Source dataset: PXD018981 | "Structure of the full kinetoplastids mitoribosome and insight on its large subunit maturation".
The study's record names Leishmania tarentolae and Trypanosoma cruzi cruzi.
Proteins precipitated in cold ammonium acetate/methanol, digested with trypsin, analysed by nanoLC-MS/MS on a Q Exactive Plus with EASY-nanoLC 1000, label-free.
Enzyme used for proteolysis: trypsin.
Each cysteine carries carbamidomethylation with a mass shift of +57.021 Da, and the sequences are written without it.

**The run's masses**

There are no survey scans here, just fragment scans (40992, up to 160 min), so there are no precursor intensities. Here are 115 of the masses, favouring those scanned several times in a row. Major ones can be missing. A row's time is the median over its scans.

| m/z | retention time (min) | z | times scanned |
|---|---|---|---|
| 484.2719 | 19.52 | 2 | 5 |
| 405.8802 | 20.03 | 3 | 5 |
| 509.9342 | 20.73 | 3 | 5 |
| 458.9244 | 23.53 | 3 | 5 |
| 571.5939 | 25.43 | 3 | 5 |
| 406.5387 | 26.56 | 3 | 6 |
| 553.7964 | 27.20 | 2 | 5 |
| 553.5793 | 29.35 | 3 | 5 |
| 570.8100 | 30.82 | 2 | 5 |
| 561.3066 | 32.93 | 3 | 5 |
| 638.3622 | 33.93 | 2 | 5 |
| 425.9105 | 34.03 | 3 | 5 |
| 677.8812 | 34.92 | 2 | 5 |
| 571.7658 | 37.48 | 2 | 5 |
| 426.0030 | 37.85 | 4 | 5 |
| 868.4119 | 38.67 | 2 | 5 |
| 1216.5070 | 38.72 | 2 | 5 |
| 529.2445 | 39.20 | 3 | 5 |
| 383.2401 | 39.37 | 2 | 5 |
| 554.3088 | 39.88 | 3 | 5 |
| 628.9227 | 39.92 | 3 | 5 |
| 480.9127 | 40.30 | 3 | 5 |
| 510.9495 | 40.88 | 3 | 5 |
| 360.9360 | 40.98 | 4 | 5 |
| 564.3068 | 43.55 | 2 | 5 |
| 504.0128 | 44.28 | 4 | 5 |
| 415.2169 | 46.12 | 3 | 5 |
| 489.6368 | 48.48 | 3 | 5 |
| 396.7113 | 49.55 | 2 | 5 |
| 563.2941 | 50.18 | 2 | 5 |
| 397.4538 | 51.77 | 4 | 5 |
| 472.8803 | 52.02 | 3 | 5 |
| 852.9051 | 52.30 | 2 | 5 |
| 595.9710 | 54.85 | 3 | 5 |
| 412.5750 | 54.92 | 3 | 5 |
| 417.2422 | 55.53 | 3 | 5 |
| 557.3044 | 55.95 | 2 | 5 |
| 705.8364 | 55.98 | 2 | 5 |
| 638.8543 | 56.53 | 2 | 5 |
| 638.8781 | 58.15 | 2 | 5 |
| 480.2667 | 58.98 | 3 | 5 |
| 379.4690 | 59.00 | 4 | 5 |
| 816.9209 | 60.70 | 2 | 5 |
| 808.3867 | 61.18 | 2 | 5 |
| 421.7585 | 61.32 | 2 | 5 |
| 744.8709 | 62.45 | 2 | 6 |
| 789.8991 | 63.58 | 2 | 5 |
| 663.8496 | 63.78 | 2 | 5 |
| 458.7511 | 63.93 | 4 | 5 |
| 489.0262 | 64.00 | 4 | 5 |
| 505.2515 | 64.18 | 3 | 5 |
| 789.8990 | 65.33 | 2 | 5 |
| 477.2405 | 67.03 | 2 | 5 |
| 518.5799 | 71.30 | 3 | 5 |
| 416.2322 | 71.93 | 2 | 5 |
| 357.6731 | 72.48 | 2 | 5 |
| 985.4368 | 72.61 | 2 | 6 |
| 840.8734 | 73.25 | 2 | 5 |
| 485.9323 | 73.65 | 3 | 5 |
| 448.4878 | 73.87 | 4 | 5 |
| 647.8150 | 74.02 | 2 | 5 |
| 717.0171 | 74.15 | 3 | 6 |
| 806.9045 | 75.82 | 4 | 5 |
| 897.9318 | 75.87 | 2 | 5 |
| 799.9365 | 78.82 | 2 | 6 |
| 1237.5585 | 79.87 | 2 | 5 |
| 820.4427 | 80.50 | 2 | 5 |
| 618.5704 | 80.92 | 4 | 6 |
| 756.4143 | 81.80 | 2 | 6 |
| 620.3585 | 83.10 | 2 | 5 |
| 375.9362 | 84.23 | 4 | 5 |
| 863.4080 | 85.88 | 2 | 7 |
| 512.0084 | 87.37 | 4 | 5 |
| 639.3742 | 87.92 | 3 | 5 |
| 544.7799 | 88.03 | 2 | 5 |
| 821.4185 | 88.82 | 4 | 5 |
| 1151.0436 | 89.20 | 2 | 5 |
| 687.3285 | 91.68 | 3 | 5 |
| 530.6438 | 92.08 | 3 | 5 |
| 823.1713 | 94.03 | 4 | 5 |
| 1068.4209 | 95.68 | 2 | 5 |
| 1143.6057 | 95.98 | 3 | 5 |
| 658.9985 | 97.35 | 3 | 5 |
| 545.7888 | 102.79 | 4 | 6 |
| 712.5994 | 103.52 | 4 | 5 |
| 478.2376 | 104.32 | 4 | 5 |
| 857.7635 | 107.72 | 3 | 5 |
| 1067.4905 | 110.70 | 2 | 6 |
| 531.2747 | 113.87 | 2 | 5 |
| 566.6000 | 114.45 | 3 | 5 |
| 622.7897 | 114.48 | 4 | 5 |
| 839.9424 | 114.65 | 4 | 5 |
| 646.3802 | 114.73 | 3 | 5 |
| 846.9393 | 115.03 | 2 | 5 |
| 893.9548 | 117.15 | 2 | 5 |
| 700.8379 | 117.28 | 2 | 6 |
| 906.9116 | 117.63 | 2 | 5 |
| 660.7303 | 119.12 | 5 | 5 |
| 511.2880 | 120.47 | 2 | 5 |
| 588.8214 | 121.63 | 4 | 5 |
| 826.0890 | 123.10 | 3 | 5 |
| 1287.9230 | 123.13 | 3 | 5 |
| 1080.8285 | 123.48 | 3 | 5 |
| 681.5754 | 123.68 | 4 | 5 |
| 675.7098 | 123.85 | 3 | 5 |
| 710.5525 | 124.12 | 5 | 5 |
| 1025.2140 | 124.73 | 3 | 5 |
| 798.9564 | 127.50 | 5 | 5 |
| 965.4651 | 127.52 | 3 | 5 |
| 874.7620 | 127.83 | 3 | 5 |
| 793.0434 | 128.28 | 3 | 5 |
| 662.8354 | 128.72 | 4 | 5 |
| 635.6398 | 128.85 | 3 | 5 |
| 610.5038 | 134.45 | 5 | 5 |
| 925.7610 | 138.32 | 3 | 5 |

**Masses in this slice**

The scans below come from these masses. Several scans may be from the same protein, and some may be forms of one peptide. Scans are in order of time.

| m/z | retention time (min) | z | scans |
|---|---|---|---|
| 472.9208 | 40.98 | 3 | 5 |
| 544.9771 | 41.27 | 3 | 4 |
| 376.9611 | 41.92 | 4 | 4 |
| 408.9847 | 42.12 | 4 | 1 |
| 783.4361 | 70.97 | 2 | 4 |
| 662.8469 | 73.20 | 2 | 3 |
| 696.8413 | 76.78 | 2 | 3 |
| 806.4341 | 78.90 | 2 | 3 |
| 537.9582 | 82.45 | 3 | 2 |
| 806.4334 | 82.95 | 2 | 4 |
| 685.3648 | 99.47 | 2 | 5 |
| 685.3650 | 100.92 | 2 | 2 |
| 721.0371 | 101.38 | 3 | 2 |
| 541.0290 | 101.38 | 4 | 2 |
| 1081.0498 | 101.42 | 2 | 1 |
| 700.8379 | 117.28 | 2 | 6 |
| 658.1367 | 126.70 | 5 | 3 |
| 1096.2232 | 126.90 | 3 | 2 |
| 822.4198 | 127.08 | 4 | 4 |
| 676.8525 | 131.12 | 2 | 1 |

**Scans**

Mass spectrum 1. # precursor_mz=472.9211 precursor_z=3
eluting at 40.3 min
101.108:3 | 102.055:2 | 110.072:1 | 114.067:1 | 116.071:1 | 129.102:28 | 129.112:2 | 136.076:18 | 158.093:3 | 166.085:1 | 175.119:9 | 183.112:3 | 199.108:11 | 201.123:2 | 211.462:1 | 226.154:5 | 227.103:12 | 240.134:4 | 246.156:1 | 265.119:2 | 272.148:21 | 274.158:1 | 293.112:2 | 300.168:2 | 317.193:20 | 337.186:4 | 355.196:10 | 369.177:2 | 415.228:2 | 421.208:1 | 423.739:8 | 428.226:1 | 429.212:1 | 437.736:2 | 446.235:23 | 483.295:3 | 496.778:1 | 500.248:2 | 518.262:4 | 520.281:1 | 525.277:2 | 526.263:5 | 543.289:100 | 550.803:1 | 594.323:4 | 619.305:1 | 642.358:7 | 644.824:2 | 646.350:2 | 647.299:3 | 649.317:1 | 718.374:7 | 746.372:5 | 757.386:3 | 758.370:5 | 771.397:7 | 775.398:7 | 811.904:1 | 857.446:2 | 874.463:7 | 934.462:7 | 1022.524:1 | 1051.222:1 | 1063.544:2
Proposed sequence: KPEKYEVPEAAR [very strong]
From: Uncharacterized protein (LtaPh_3662100, A0A640KXH3)
Fragment assignments:
101.108: a1
102.055: imm. E
129.112: imm. R
136.076: imm. Y
158.093: y1-NH3
175.119: y1
199.108: int PE-CO
226.154: b2
227.103: int PE
246.156: y2
265.119: int YE-CO
272.148: y5++
293.112: int YE
300.168: y3-NH3
317.193: y3
337.186: b3-H2O
355.196: b3
369.177: int PEAA
421.208: int EKY
428.226: y4-H2O
429.212: y4-NH3
437.736: b7++
446.235: y4
483.295: b4
518.262: int PEKY
525.277: y5-H2O
526.263: y5-NH3
543.289: y5
642.358: y6
644.824: y11++
646.350: b5
647.299: int PEKYE
746.372: int PEKYEV
757.386: b6-H2O
758.370: b6-NH3
771.397: y7
775.398: b6
857.446: b7-NH3
874.463: b7
934.462: y8

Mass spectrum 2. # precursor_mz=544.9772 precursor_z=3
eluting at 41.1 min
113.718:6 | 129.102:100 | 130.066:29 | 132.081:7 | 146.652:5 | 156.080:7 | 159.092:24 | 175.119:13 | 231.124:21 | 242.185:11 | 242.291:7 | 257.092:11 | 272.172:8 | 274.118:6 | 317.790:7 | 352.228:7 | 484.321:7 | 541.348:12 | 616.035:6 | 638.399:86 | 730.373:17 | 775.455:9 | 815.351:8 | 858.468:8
Proposed sequence: KLQGSTDKHPGLVPR [very strong]
From: Uncharacterized protein (LtaPh_3120600, A0A640KP81)
Fragment assignments:
175.119: y1
242.185: b2
272.172: y2
484.321: y4
541.348: y5
638.399: y6
730.373: b7
775.455: y7
858.468: b8

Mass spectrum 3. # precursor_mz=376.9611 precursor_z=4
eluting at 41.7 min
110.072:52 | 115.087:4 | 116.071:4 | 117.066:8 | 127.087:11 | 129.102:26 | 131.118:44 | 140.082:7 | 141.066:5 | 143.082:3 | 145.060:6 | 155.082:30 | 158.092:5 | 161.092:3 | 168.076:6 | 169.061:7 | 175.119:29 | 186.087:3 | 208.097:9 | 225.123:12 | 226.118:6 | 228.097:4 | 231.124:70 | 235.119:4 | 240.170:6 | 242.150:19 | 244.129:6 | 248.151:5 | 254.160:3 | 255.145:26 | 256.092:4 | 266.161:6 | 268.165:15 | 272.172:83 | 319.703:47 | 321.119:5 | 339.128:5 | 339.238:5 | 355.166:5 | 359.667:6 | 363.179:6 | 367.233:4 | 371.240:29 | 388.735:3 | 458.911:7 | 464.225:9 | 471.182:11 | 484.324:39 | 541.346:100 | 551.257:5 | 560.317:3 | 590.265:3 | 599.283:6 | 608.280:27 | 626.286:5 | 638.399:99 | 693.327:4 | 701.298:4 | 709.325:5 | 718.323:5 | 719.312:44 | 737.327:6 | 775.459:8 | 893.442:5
Compared with scan 2, this peptide measures about 128.09 Da lighter. The peaks in common include that scan's y1, y2, y4, y5, y6 and y7.
Proposed sequence: LQGSTDKHPGLVPR [very strong]
From: Uncharacterized protein (LtaPh_3120600, A0A640KP81)
Fragment assignments:
110.072: imm. H
117.066: int GS-CO
127.087: int PG-CO
145.060: int GS
155.082: int PG
158.092: y1-NH3
175.119: y1
186.087: int QG
225.123: b2-NH3
235.119: int HP
242.150: b2
244.129: int DK
254.160: y2-H2O
255.145: y2-NH3
266.161: int KH
268.165: int PGL
272.172: y2
319.703: y6++
367.233: int PGLV
371.240: y3
484.324: y4
541.346: y5
560.317: y10++
638.399: y6
775.459: y7

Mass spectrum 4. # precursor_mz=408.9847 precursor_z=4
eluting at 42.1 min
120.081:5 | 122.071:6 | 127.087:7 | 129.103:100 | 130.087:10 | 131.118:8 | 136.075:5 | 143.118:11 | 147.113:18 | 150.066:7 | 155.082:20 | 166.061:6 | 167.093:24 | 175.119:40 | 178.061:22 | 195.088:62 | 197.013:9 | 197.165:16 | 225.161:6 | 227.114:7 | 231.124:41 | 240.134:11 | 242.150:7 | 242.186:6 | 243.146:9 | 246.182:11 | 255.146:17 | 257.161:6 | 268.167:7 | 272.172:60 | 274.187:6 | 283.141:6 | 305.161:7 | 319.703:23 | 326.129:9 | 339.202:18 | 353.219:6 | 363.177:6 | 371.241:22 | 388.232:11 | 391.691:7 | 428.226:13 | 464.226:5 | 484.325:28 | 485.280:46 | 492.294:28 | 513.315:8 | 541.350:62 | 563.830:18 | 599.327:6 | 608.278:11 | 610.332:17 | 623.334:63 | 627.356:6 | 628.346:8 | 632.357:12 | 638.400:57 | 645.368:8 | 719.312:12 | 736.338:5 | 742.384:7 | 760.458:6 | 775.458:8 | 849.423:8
Same neutral mass as scan 2, in a different charge state. The peaks in common include that scan's b2, y1, y2, y4, y5, y6 and y7.
Proposed sequence: KLQGSTDKHPGLVPR [very strong]
From: Uncharacterized protein (LtaPh_3120600, A0A640KP81)
Fragment assignments:
175.119: y1
225.161: b2-NH3
242.186: b2
255.146: y2-NH3
268.167: int PGL
272.172: y2
319.703: y6++
353.219: b3-NH3
371.241: y3
388.232: y7++
484.325: y4
541.350: y5
623.334: b12-NH3++
638.400: y6
775.458: y7
Looks chimeric with: SRPSLSNPNVR (3+, m/z 409.56): y2 274.187, b4 428.226, y4 485.280, y5 599.327, b6 628.346, b7 742.384

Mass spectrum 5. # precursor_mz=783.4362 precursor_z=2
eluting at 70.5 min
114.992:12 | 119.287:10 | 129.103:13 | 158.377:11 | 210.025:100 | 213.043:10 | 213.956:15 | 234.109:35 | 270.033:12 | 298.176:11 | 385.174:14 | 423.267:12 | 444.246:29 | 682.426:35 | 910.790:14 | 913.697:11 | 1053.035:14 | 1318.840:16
Proposed sequence: IKAAAQVPQTNPISQ [weak]
From: Uncharacterized protein (LtaPh_3662100, A0A640KXH3), if the peptide is right
Fragment assignments:
234.109: y2
298.176: int PIS
444.246: y4
682.426: b7

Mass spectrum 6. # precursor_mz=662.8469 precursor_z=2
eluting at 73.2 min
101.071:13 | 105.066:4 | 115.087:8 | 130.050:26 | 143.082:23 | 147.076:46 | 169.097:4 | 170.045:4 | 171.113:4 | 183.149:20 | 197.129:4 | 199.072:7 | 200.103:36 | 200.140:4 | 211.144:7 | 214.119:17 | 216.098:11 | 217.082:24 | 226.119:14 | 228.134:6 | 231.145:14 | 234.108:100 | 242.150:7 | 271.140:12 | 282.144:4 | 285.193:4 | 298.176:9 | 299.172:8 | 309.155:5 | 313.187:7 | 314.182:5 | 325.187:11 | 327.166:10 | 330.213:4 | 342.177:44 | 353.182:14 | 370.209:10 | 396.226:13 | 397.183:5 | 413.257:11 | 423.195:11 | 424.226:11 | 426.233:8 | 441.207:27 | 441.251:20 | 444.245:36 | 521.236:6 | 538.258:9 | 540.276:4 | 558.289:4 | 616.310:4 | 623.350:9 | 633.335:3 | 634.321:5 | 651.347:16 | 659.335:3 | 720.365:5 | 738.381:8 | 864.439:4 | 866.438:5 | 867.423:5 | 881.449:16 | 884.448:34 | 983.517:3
Proposed sequence: AAAQVPQTNPISQ [very strong]
From: Uncharacterized protein (LtaPh_3662100, A0A640KXH3)
Fragment assignments:
101.071: imm. Q
115.087: a2
130.050: y1-NH3
143.082: b2
147.076: y1
183.149: int PI-CO
197.129: int VP
200.103: int AQ
200.140: int QV-CO
211.144: int PI
214.119: b3
216.098: y2-H2O
217.082: y2-NH3
226.119: int PQ
228.134: int QV
234.108: y2
271.140: int AAQ
298.176: int PIS
299.172: int AQV
309.155: int PQT-H2O
314.182: a4
325.187: int QVP
327.166: int PQT
342.177: b4
370.209: int AAQV
396.226: int AQVP
426.233: y4-H2O
441.207: int PQTN
441.251: b5
444.245: y4
538.258: int PQTNP
540.276: y5-H2O
558.289: y5
651.347: int PQTNPI
659.335: y6
866.438: y8-H2O
867.423: y8-NH3
881.449: b9
884.448: y8
983.517: y9

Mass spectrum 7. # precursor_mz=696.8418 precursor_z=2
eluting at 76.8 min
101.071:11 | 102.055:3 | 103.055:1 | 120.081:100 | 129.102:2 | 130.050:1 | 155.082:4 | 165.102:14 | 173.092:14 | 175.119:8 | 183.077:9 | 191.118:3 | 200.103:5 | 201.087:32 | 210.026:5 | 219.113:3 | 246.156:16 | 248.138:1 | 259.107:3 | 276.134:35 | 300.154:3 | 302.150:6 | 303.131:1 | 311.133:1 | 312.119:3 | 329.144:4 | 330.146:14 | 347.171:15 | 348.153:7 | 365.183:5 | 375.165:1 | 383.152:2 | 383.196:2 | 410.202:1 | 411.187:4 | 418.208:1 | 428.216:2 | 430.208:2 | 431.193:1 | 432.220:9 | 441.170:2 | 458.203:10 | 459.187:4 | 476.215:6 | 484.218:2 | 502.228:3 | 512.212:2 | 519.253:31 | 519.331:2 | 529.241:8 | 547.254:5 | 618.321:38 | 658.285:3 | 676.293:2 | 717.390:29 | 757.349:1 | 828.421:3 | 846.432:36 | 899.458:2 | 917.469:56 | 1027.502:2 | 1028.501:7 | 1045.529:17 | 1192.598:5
Proposed sequence: EAFQAEVVSGEAR [very strong]
From: Uncharacterized protein (LtaPh_3662100, A0A640KXH3)
Fragment assignments:
101.071: imm. Q
102.055: a1
120.081: imm. F
173.092: a2
175.119: y1
183.077: b2-H2O
191.118: int AF-CO
200.103: int QA
201.087: b2
219.113: int AF
246.156: y2
248.138: int FQ-CO
276.134: int FQ
300.154: int AEV
311.133: int QAE-H2O
329.144: int QAE
330.146: b3-H2O
347.171: int AFQ
348.153: b3
418.208: int AFQA
428.216: int QAEV
432.220: y4
458.203: b4-H2O
459.187: b4-NH3
476.215: b4
502.228: y5-NH3
519.253: y5
529.241: b5-H2O
547.254: b5
618.321: y6
658.285: b6-H2O
676.293: b6
717.390: y7
757.349: b7-H2O
828.421: y8-H2O
846.432: y8
899.458: y9-H2O
917.469: y9
1028.501: y10-NH3
1045.529: y10
1192.598: y11

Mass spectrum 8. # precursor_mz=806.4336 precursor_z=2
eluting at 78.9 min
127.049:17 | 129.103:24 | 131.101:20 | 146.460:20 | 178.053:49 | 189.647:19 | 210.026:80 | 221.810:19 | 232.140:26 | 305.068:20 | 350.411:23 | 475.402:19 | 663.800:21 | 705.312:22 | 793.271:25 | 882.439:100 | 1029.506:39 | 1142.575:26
Proposed sequence: NKQVLFPPNNLDGR [strong]
From: Uncharacterized protein (LtaPh_3120600, A0A640KP81)
Fragment assignments:
232.140: y2
882.439: y8
1029.506: y9
1142.575: y10

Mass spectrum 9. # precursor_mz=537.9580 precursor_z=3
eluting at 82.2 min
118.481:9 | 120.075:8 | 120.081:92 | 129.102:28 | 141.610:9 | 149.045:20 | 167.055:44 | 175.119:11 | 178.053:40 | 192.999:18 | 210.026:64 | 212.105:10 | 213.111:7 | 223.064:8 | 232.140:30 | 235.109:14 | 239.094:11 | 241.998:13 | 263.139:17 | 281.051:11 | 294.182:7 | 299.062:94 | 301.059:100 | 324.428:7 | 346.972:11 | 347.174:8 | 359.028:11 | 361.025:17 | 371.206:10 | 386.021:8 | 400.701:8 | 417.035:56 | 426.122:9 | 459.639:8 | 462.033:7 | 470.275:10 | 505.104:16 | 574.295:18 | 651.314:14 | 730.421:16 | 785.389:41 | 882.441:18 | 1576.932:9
Proposed sequence: NKQVLFPPNNLDGR [very strong]
From: Uncharacterized protein (LtaPh_3120600, A0A640KP81)
Fragment assignments:
120.081: imm. F
175.119: y1
232.140: y2
371.206: b3
470.275: b4
574.295: y5
651.314: int PPNNLD
730.421: b6
785.389: y7
882.441: y8

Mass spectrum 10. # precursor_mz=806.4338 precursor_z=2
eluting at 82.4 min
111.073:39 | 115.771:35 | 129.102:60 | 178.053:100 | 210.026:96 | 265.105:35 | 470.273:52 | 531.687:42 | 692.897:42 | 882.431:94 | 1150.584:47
Proposed sequence: NKQVLFPPNNLDGR [weak]
From: Uncharacterized protein (LtaPh_3120600, A0A640KP81), if the peptide is right
Fragment assignments:
470.273: b4
882.431: y8

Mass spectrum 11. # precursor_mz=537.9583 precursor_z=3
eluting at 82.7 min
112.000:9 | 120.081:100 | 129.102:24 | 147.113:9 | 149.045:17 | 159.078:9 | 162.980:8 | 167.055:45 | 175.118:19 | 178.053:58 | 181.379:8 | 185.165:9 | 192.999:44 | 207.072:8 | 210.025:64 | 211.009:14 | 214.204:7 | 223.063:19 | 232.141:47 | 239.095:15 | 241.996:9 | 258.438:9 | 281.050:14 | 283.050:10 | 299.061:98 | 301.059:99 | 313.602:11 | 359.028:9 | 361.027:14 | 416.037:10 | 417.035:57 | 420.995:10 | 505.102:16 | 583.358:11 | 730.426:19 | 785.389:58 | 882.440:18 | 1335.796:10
The same precursor as scan 9 and at about the same time. Shared peaks include scan 9's b6, y1, y2, y7 and y8.
Proposed sequence: NKQVLFPPNNLDGR [strong]
From: Uncharacterized protein (LtaPh_3120600, A0A640KP81)
Fragment assignments:
120.081: imm. F
175.118: y1
232.141: y2
583.358: b5
730.426: b6
785.389: y7
882.440: y8

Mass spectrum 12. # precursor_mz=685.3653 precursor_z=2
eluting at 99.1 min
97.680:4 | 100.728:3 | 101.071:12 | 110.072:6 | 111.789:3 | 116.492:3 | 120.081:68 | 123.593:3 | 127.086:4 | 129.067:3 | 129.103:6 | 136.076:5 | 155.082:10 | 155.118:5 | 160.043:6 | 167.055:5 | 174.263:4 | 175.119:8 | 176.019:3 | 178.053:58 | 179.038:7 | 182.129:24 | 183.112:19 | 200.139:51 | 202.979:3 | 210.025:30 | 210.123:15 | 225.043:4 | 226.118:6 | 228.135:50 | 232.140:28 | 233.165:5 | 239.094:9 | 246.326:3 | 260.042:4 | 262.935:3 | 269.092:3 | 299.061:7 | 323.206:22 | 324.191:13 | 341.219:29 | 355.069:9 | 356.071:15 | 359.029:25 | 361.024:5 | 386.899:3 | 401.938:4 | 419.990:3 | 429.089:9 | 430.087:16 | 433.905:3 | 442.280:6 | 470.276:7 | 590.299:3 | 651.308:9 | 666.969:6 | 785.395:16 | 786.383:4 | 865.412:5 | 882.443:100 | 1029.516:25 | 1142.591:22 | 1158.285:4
Relative to scan 9, the neutral mass is about 242.14 Da lighter. Shared peaks include that scan's y1, y2, y7 and y8. Shifted by that mass: that scan's b4 to 228.135 (b2 here).
Proposed sequence: QVLFPPNNLDGR [very strong]
From: Uncharacterized protein (LtaPh_3120600, A0A640KP81)
Fragment assignments:
101.071: a1
120.081: imm. F
175.119: y1
200.139: a2
210.123: b2-H2O
228.135: b2
232.140: y2
323.206: b3-H2O
324.191: b3-NH3
341.219: b3
470.276: b4-H2O
651.308: int PPNNLD
785.395: y7
865.412: y8-NH3
882.443: y8
1029.516: y9
1142.591: y10

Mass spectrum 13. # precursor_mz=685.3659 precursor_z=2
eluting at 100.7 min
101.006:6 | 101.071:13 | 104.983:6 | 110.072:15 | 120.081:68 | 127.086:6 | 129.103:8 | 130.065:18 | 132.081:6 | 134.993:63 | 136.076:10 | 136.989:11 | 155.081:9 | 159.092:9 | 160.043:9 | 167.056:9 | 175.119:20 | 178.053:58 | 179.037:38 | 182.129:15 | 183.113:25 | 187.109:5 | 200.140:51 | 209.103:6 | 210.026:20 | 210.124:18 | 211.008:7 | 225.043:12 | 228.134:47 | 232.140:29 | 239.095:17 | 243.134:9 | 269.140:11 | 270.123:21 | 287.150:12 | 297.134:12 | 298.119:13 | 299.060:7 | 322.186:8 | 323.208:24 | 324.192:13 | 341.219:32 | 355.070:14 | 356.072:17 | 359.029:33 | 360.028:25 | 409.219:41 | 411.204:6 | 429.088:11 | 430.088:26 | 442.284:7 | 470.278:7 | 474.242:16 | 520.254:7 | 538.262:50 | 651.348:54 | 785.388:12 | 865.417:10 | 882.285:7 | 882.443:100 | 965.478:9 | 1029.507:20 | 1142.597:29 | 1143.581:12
The same precursor as scan 12, but 2 min later. The peaks in common include that scan's b2, b3, y1, y2, y7, y8, y9 and y10.
Proposed sequence: QVLFPPNNLDGR [very strong]
From: Uncharacterized protein (LtaPh_3120600, A0A640KP81)
Fragment assignments:
101.071: a1
120.081: imm. F
175.119: y1
200.140: a2
210.124: b2-H2O
228.134: b2
232.140: y2
323.208: b3-H2O
324.192: b3-NH3
341.219: b3
470.278: b4-H2O
785.388: y7
865.417: y8-NH3
882.443: y8
1029.507: y9
1142.597: y10

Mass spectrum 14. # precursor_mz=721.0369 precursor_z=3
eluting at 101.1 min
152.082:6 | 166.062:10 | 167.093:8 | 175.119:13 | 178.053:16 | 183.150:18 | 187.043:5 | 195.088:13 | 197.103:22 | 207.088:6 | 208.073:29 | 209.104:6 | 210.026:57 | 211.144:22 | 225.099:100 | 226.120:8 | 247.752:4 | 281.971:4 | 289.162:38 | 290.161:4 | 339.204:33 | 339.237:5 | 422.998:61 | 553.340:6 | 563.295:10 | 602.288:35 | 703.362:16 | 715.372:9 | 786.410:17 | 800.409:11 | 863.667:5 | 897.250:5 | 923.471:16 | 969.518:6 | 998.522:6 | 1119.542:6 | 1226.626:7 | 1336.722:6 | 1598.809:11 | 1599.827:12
Proposed sequence: SHPLQPQFGFVHALPTDNR [very strong]
From: Uncharacterized protein (LtaPh_3662100, A0A640KXH3)
Fragment assignments:
175.119: y1
183.150: int PL-CO
197.103: a2
207.088: b2-H2O
209.104: int HA
211.144: int PL
225.099: b2
226.120: int QP
289.162: y2
339.204: int PLQ
563.295: b5
602.288: y5
715.372: y6
786.410: y7
923.471: y8
1226.626: y11
1598.809: y14

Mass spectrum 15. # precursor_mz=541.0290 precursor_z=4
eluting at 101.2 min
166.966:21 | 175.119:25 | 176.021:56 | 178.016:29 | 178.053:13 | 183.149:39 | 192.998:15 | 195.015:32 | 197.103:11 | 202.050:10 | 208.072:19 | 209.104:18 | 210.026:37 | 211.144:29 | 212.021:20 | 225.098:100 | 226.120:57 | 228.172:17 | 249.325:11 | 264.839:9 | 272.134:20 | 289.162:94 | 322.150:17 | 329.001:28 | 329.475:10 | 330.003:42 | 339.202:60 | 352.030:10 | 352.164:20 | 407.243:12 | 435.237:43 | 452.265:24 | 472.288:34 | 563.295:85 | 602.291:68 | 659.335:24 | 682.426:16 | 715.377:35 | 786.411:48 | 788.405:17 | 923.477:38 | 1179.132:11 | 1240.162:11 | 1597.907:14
Same neutral mass as scan 14, in a different charge state and at about the same time. Recurring here: that scan's b2, b5, y1, y2, y5, y6, y7 and y8.
Proposed sequence: SHPLQPQFGFVHALPTDNR [very strong]
From: Uncharacterized protein (LtaPh_3662100, A0A640KXH3)
Fragment assignments:
175.119: y1
183.149: int PL-CO
197.103: a2
209.104: int HA
211.144: int PL
225.098: b2
226.120: int QP
272.134: y2-NH3
289.162: y2
322.150: b3
339.202: int PLQ
352.164: int FGF
407.243: a4
435.237: b4
563.295: b5
602.291: y5
715.377: y6
786.411: y7
788.405: b7
923.477: y8

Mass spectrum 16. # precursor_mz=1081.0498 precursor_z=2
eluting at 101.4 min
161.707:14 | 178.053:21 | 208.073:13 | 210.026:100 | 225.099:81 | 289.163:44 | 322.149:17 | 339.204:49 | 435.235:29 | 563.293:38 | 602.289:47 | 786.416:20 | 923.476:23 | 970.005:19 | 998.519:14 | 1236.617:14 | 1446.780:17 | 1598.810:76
Same neutral mass as scan 15, at another charge and at about the same time. Recurring here: scan 15's b2, b3, b4, b5, y2, y5, y7 and y8.
Proposed sequence: SHPLQPQFGFVHALPTDNR [strong]
From: Uncharacterized protein (LtaPh_3662100, A0A640KXH3)
Fragment assignments:
225.099: b2
289.163: y2
322.149: b3
339.204: int PLQ
435.235: b4
563.293: b5
602.289: y5
786.416: y7
923.476: y8
1598.810: y14

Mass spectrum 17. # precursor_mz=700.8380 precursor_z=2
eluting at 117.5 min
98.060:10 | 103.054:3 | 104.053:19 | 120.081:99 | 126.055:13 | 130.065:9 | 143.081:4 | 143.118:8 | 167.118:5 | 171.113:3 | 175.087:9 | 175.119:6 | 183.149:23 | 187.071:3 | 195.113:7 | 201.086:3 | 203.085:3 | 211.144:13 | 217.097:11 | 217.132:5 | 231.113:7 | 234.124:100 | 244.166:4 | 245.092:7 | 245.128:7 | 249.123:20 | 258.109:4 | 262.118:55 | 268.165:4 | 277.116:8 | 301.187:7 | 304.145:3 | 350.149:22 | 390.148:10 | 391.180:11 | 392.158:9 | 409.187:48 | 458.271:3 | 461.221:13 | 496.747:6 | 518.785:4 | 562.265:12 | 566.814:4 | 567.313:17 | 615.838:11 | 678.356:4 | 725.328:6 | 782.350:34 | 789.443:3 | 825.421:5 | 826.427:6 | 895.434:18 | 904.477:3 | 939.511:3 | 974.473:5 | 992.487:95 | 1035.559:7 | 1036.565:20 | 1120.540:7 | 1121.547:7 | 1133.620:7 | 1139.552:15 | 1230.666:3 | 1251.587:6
Proposed sequence: NFFPLGYTCGPK [very strong]
From: Uncharacterized protein (LtaPh_3120600, A0A640KP81)
Fragment assignments:
120.081: imm. F
143.118: int LG-CO
171.113: int LG
183.149: int PL-CO
211.144: int PL
217.132: int FP-CO
234.124: a2
244.166: y2
245.092: b2-NH3
245.128: int FP
262.118: b2
268.165: int PLG
301.187: y3
391.180: b3-H2O
392.158: b3-NH3
409.187: b3
461.221: y4
496.747: y9++
562.265: y5
725.328: y6
782.350: y7
895.434: y8
974.473: y9-H2O
992.487: y9
1121.547: y10-H2O
1139.552: y10

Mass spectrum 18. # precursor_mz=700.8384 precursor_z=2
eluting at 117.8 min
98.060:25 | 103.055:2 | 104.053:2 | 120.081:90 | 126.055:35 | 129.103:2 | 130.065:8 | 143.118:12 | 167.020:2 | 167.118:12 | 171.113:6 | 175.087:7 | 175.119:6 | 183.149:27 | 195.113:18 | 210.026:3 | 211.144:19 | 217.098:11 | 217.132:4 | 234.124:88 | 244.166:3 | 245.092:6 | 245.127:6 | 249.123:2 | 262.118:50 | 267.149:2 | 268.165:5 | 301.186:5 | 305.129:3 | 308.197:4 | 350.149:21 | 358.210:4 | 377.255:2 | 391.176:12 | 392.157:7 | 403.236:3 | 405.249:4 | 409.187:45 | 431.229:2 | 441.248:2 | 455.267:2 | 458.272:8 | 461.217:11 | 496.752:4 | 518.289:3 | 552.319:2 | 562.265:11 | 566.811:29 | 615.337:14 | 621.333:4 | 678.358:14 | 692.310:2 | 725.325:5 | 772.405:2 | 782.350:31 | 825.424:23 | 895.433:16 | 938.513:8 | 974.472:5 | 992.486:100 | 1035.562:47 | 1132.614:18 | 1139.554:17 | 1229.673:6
The same precursor as scan 17 and at about the same time. The peaks in common include scan 17's y4, y5, y6, y7, y8, y9, y9++ and y10.
Proposed sequence: NFFPLGYTCGPK [very strong]
From: Uncharacterized protein (LtaPh_3120600, A0A640KP81)
Fragment assignments:
120.081: imm. F
129.103: y1-H2O
143.118: int LG-CO
171.113: int LG
183.149: int PL-CO
211.144: int PL
217.132: int FP-CO
234.124: a2
244.166: y2
245.092: b2-NH3
245.127: int FP
262.118: b2
268.165: int PLG
301.186: y3
358.210: int FPL
391.176: b3-H2O
392.157: b3-NH3
409.187: b3
431.229: int PLGY
461.217: y4
496.752: y9++
562.265: y5
692.310: int PLGYTC
725.325: y6
782.350: y7
895.433: y8
974.472: y9-H2O
992.486: y9
1139.554: y10

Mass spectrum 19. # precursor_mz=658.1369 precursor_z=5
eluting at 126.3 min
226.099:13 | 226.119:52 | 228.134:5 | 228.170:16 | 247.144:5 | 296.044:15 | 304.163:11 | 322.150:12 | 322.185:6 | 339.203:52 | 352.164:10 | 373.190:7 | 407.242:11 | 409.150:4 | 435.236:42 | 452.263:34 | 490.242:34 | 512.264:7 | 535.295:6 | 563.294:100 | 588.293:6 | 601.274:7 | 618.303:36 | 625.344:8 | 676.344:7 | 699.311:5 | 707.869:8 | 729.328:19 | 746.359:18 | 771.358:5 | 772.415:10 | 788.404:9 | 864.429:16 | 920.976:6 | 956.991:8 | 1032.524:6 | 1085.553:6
Against scan 15, the neutral mass is about 1125.56 Da heavier. Shared peaks include scan 15's b3, b4, b5 and b7.
Proposed sequence: SHPLQPQFGFVHALPTDNRDAIVQQWER [strong]
From: Uncharacterized protein (LtaPh_3662100, A0A640KXH3)
Fragment assignments:
226.119: int QP
228.134: int VQ
247.144: int FV
304.163: y2
322.150: b3
322.185: int HAL
339.203: int PLQ
352.164: int FGF
373.190: int PQF
407.242: a4
435.236: b4
490.242: y3
563.294: b5
601.274: y4-NH3
618.303: y4
676.344: int PQFGFV
699.311: int PTDNRD
707.869: y11++
729.328: y5-NH3
746.359: y5
788.404: b7
864.429: y14++
920.976: y15++

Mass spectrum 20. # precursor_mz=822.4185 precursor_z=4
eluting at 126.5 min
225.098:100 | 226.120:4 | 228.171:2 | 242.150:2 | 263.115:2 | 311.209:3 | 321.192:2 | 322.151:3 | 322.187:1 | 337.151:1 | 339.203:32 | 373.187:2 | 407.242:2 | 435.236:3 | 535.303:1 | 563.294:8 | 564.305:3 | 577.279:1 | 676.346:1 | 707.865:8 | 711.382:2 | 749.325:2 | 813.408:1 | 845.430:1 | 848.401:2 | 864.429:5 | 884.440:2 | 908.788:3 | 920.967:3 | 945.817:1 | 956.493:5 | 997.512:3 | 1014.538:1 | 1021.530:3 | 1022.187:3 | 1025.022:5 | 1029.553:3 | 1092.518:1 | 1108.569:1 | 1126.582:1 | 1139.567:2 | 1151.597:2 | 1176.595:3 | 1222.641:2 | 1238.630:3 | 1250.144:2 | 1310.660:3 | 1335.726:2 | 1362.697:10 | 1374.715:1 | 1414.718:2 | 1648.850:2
The same neutral mass as scan 19, in a different charge state and at about the same time. Recurring here: that scan's b3, b4, b5, y11++, y14++ and y15++.
Proposed sequence: SHPLQPQFGFVHALPTDNRDAIVQQWER [very strong]
From: Uncharacterized protein (LtaPh_3662100, A0A640KXH3)
Fragment assignments:
225.098: b2
226.120: int QP
242.150: int LQ
322.151: b3
322.187: int HAL
339.203: int PLQ
373.187: int PQF
407.242: a4
435.236: b4
535.303: a5
563.294: b5
577.279: int PQFGF
676.346: int PQFGFV
707.865: y11++
711.382: int PLQPQF
845.430: y6
864.429: y14++
908.788: y23+++
920.967: y15++
956.493: y16++
1021.530: y26+++
1025.022: y17++
1029.553: y8
1126.582: y9-H2O
1139.567: b10
1176.595: y20++
1238.630: b11
1250.144: y21++
1362.697: y23++
1414.718: y11

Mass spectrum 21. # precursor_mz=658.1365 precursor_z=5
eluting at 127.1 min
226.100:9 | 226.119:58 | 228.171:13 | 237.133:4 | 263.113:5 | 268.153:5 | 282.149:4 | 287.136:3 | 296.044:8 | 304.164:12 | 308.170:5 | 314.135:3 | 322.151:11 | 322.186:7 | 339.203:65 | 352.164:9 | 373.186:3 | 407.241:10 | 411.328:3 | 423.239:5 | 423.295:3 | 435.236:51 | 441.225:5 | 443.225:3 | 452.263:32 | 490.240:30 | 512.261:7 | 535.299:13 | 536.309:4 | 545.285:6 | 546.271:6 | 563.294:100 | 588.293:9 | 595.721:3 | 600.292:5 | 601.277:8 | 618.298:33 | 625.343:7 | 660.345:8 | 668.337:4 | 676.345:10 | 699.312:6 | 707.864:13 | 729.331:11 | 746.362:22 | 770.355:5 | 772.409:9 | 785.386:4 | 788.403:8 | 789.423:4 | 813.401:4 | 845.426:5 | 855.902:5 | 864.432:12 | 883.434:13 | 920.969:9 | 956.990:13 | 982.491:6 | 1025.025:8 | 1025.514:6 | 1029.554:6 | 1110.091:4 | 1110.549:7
The same neutral mass as scan 20, in a different charge state. Shared peaks include scan 20's b4, b5, y6, y8, y11++, y14++, y15++ and y17++.
Proposed sequence: SHPLQPQFGFVHALPTDNRDAIVQQWER [very strong]
From: Uncharacterized protein (LtaPh_3662100, A0A640KXH3)
Fragment assignments:
226.119: int QP
237.133: int VH
282.149: b5++
287.136: y2-NH3
304.164: y2
308.170: int VHA
314.135: int PTD
322.151: b3
322.186: int HAL
339.203: int PLQ
352.164: int FGF
373.186: int PQF
407.241: a4
435.236: b4
441.225: int GFVH
490.240: y3
535.299: a5
545.285: b5-H2O
546.271: b5-NH3
563.294: b5
600.292: y4-H2O
601.277: y4-NH3
618.298: y4
660.345: b6
676.345: int PQFGFV
707.864: y11++
729.331: y5-NH3
746.362: y5
788.403: b7
845.426: y6
855.902: y14-NH3++
864.432: y14++
920.969: y15++
1025.025: y17++
1029.554: y8

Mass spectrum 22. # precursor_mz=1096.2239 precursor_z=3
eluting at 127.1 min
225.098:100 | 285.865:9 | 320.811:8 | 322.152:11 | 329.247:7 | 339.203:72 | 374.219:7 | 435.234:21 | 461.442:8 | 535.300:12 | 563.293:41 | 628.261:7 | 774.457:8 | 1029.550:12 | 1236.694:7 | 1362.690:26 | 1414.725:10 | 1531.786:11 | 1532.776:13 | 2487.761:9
The same neutral mass as scan 19, at another charge. The peaks in common include scan 19's b3, b4 and b5.
Proposed sequence: SHPLQPQFGFVHALPTDNRDAIVQQWER [weak]
From: Uncharacterized protein (LtaPh_3662100, A0A640KXH3), if the peptide is right
Fragment assignments:
225.098: b2
322.152: b3
339.203: int PLQ
435.234: b4
535.300: a5
563.293: b5
1029.550: y8
1362.690: y23++
1414.725: y11
1531.786: y26++

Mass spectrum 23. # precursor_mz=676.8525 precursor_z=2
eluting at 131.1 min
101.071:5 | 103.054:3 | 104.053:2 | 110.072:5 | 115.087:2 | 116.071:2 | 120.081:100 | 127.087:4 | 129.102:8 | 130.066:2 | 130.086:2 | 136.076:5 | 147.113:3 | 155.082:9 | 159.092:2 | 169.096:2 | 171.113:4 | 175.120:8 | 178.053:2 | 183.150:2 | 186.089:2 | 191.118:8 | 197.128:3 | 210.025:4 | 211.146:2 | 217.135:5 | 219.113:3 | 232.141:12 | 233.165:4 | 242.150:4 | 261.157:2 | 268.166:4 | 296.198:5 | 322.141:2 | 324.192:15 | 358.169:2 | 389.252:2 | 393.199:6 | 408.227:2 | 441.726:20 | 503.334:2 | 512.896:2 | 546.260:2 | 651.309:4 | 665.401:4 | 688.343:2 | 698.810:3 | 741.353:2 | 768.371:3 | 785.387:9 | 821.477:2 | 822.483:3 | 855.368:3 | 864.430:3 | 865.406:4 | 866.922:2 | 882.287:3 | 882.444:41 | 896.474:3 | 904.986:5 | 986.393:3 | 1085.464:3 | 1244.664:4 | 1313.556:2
Compared with scan 12, the neutral mass is about 17.03 Da lighter. Shared peaks include that scan's y1, y2, y7 and y8. Shifted by that mass: scan 12's b3 to 324.192.
Proposed sequence: [-17.0265]-QVLFPPNNLDGR [very strong]
From: Uncharacterized protein (LtaPh_3120600, A0A640KP81)
Fragment assignments:
101.071: imm. Q
120.081: imm. F
175.120: y1
232.141: y2
296.198: a3
324.192: b3
393.199: y7++
441.726: y8++
651.309: int PPNNLD
688.343: y6
768.371: y7-NH3
785.387: y7
864.430: y8-H2O
882.444: y8

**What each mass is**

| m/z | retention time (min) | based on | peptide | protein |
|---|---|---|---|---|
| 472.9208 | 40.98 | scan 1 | KPEKYEVPEAAR | Uncharacterized protein (A0A640KXH3) |
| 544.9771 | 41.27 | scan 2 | KLQGSTDKHPGLVPR | Uncharacterized protein (A0A640KP81) |
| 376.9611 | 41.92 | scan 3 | LQGSTDKHPGLVPR | Uncharacterized protein (A0A640KP81) |
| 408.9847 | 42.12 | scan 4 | KLQGSTDKHPGLVPR | Uncharacterized protein (A0A640KP81) |
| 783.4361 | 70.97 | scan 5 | IKAAAQVPQTNPISQ (uncertain) | Uncharacterized protein (A0A640KXH3), if the peptide is right |
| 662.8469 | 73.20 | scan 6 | AAAQVPQTNPISQ | Uncharacterized protein (A0A640KXH3) |
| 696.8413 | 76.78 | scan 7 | EAFQAEVVSGEAR | Uncharacterized protein (A0A640KXH3) |
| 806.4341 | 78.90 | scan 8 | NKQVLFPPNNLDGR | Uncharacterized protein (A0A640KP81) |
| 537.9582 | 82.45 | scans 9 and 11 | NKQVLFPPNNLDGR | Uncharacterized protein (A0A640KP81) |
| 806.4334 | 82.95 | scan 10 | NKQVLFPPNNLDGR (uncertain) | Uncharacterized protein (A0A640KP81), if the peptide is right |
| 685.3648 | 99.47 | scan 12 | QVLFPPNNLDGR | Uncharacterized protein (A0A640KP81) |
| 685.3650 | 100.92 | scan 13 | QVLFPPNNLDGR | Uncharacterized protein (A0A640KP81) |
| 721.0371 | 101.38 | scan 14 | SHPLQPQFGFVHALPTDNR | Uncharacterized protein (A0A640KXH3) |
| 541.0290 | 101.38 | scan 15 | SHPLQPQFGFVHALPTDNR | Uncharacterized protein (A0A640KXH3) |
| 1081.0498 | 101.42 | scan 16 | SHPLQPQFGFVHALPTDNR | Uncharacterized protein (A0A640KXH3) |
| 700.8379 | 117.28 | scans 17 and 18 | NFFPLGYTCGPK | Uncharacterized protein (A0A640KP81) |
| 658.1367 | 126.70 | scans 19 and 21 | SHPLQPQFGFVHALPTDNRDAIVQQWER | Uncharacterized protein (A0A640KXH3) |
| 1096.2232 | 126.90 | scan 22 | SHPLQPQFGFVHALPTDNRDAIVQQWER (uncertain) | Uncharacterized protein (A0A640KXH3), if the peptide is right |
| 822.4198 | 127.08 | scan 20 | SHPLQPQFGFVHALPTDNRDAIVQQWER | Uncharacterized protein (A0A640KXH3) |
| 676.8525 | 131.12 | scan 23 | [-17.0265]-QVLFPPNNLDGR | Uncharacterized protein (A0A640KP81) |

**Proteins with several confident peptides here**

- Scans 1, 6, 7, 14, 15, 16, 19, 20 and 21: 5 peptides of Uncharacterized protein (LtaPh_3662100, A0A640KXH3). These scans cover residues 217-228, 233-260, 298-310 and 319-331 of its 331 residues. Scans 5 and 22 may belong here too.
- Scans 2, 3, 4, 8, 9, 11, 12, 13, 17, 18 and 23: 5 peptides of Uncharacterized protein (LtaPh_3120600, A0A640KP81). These scans cover residues 20-45 and 52-66 of its 186 residues. Scan 10 may belong here too.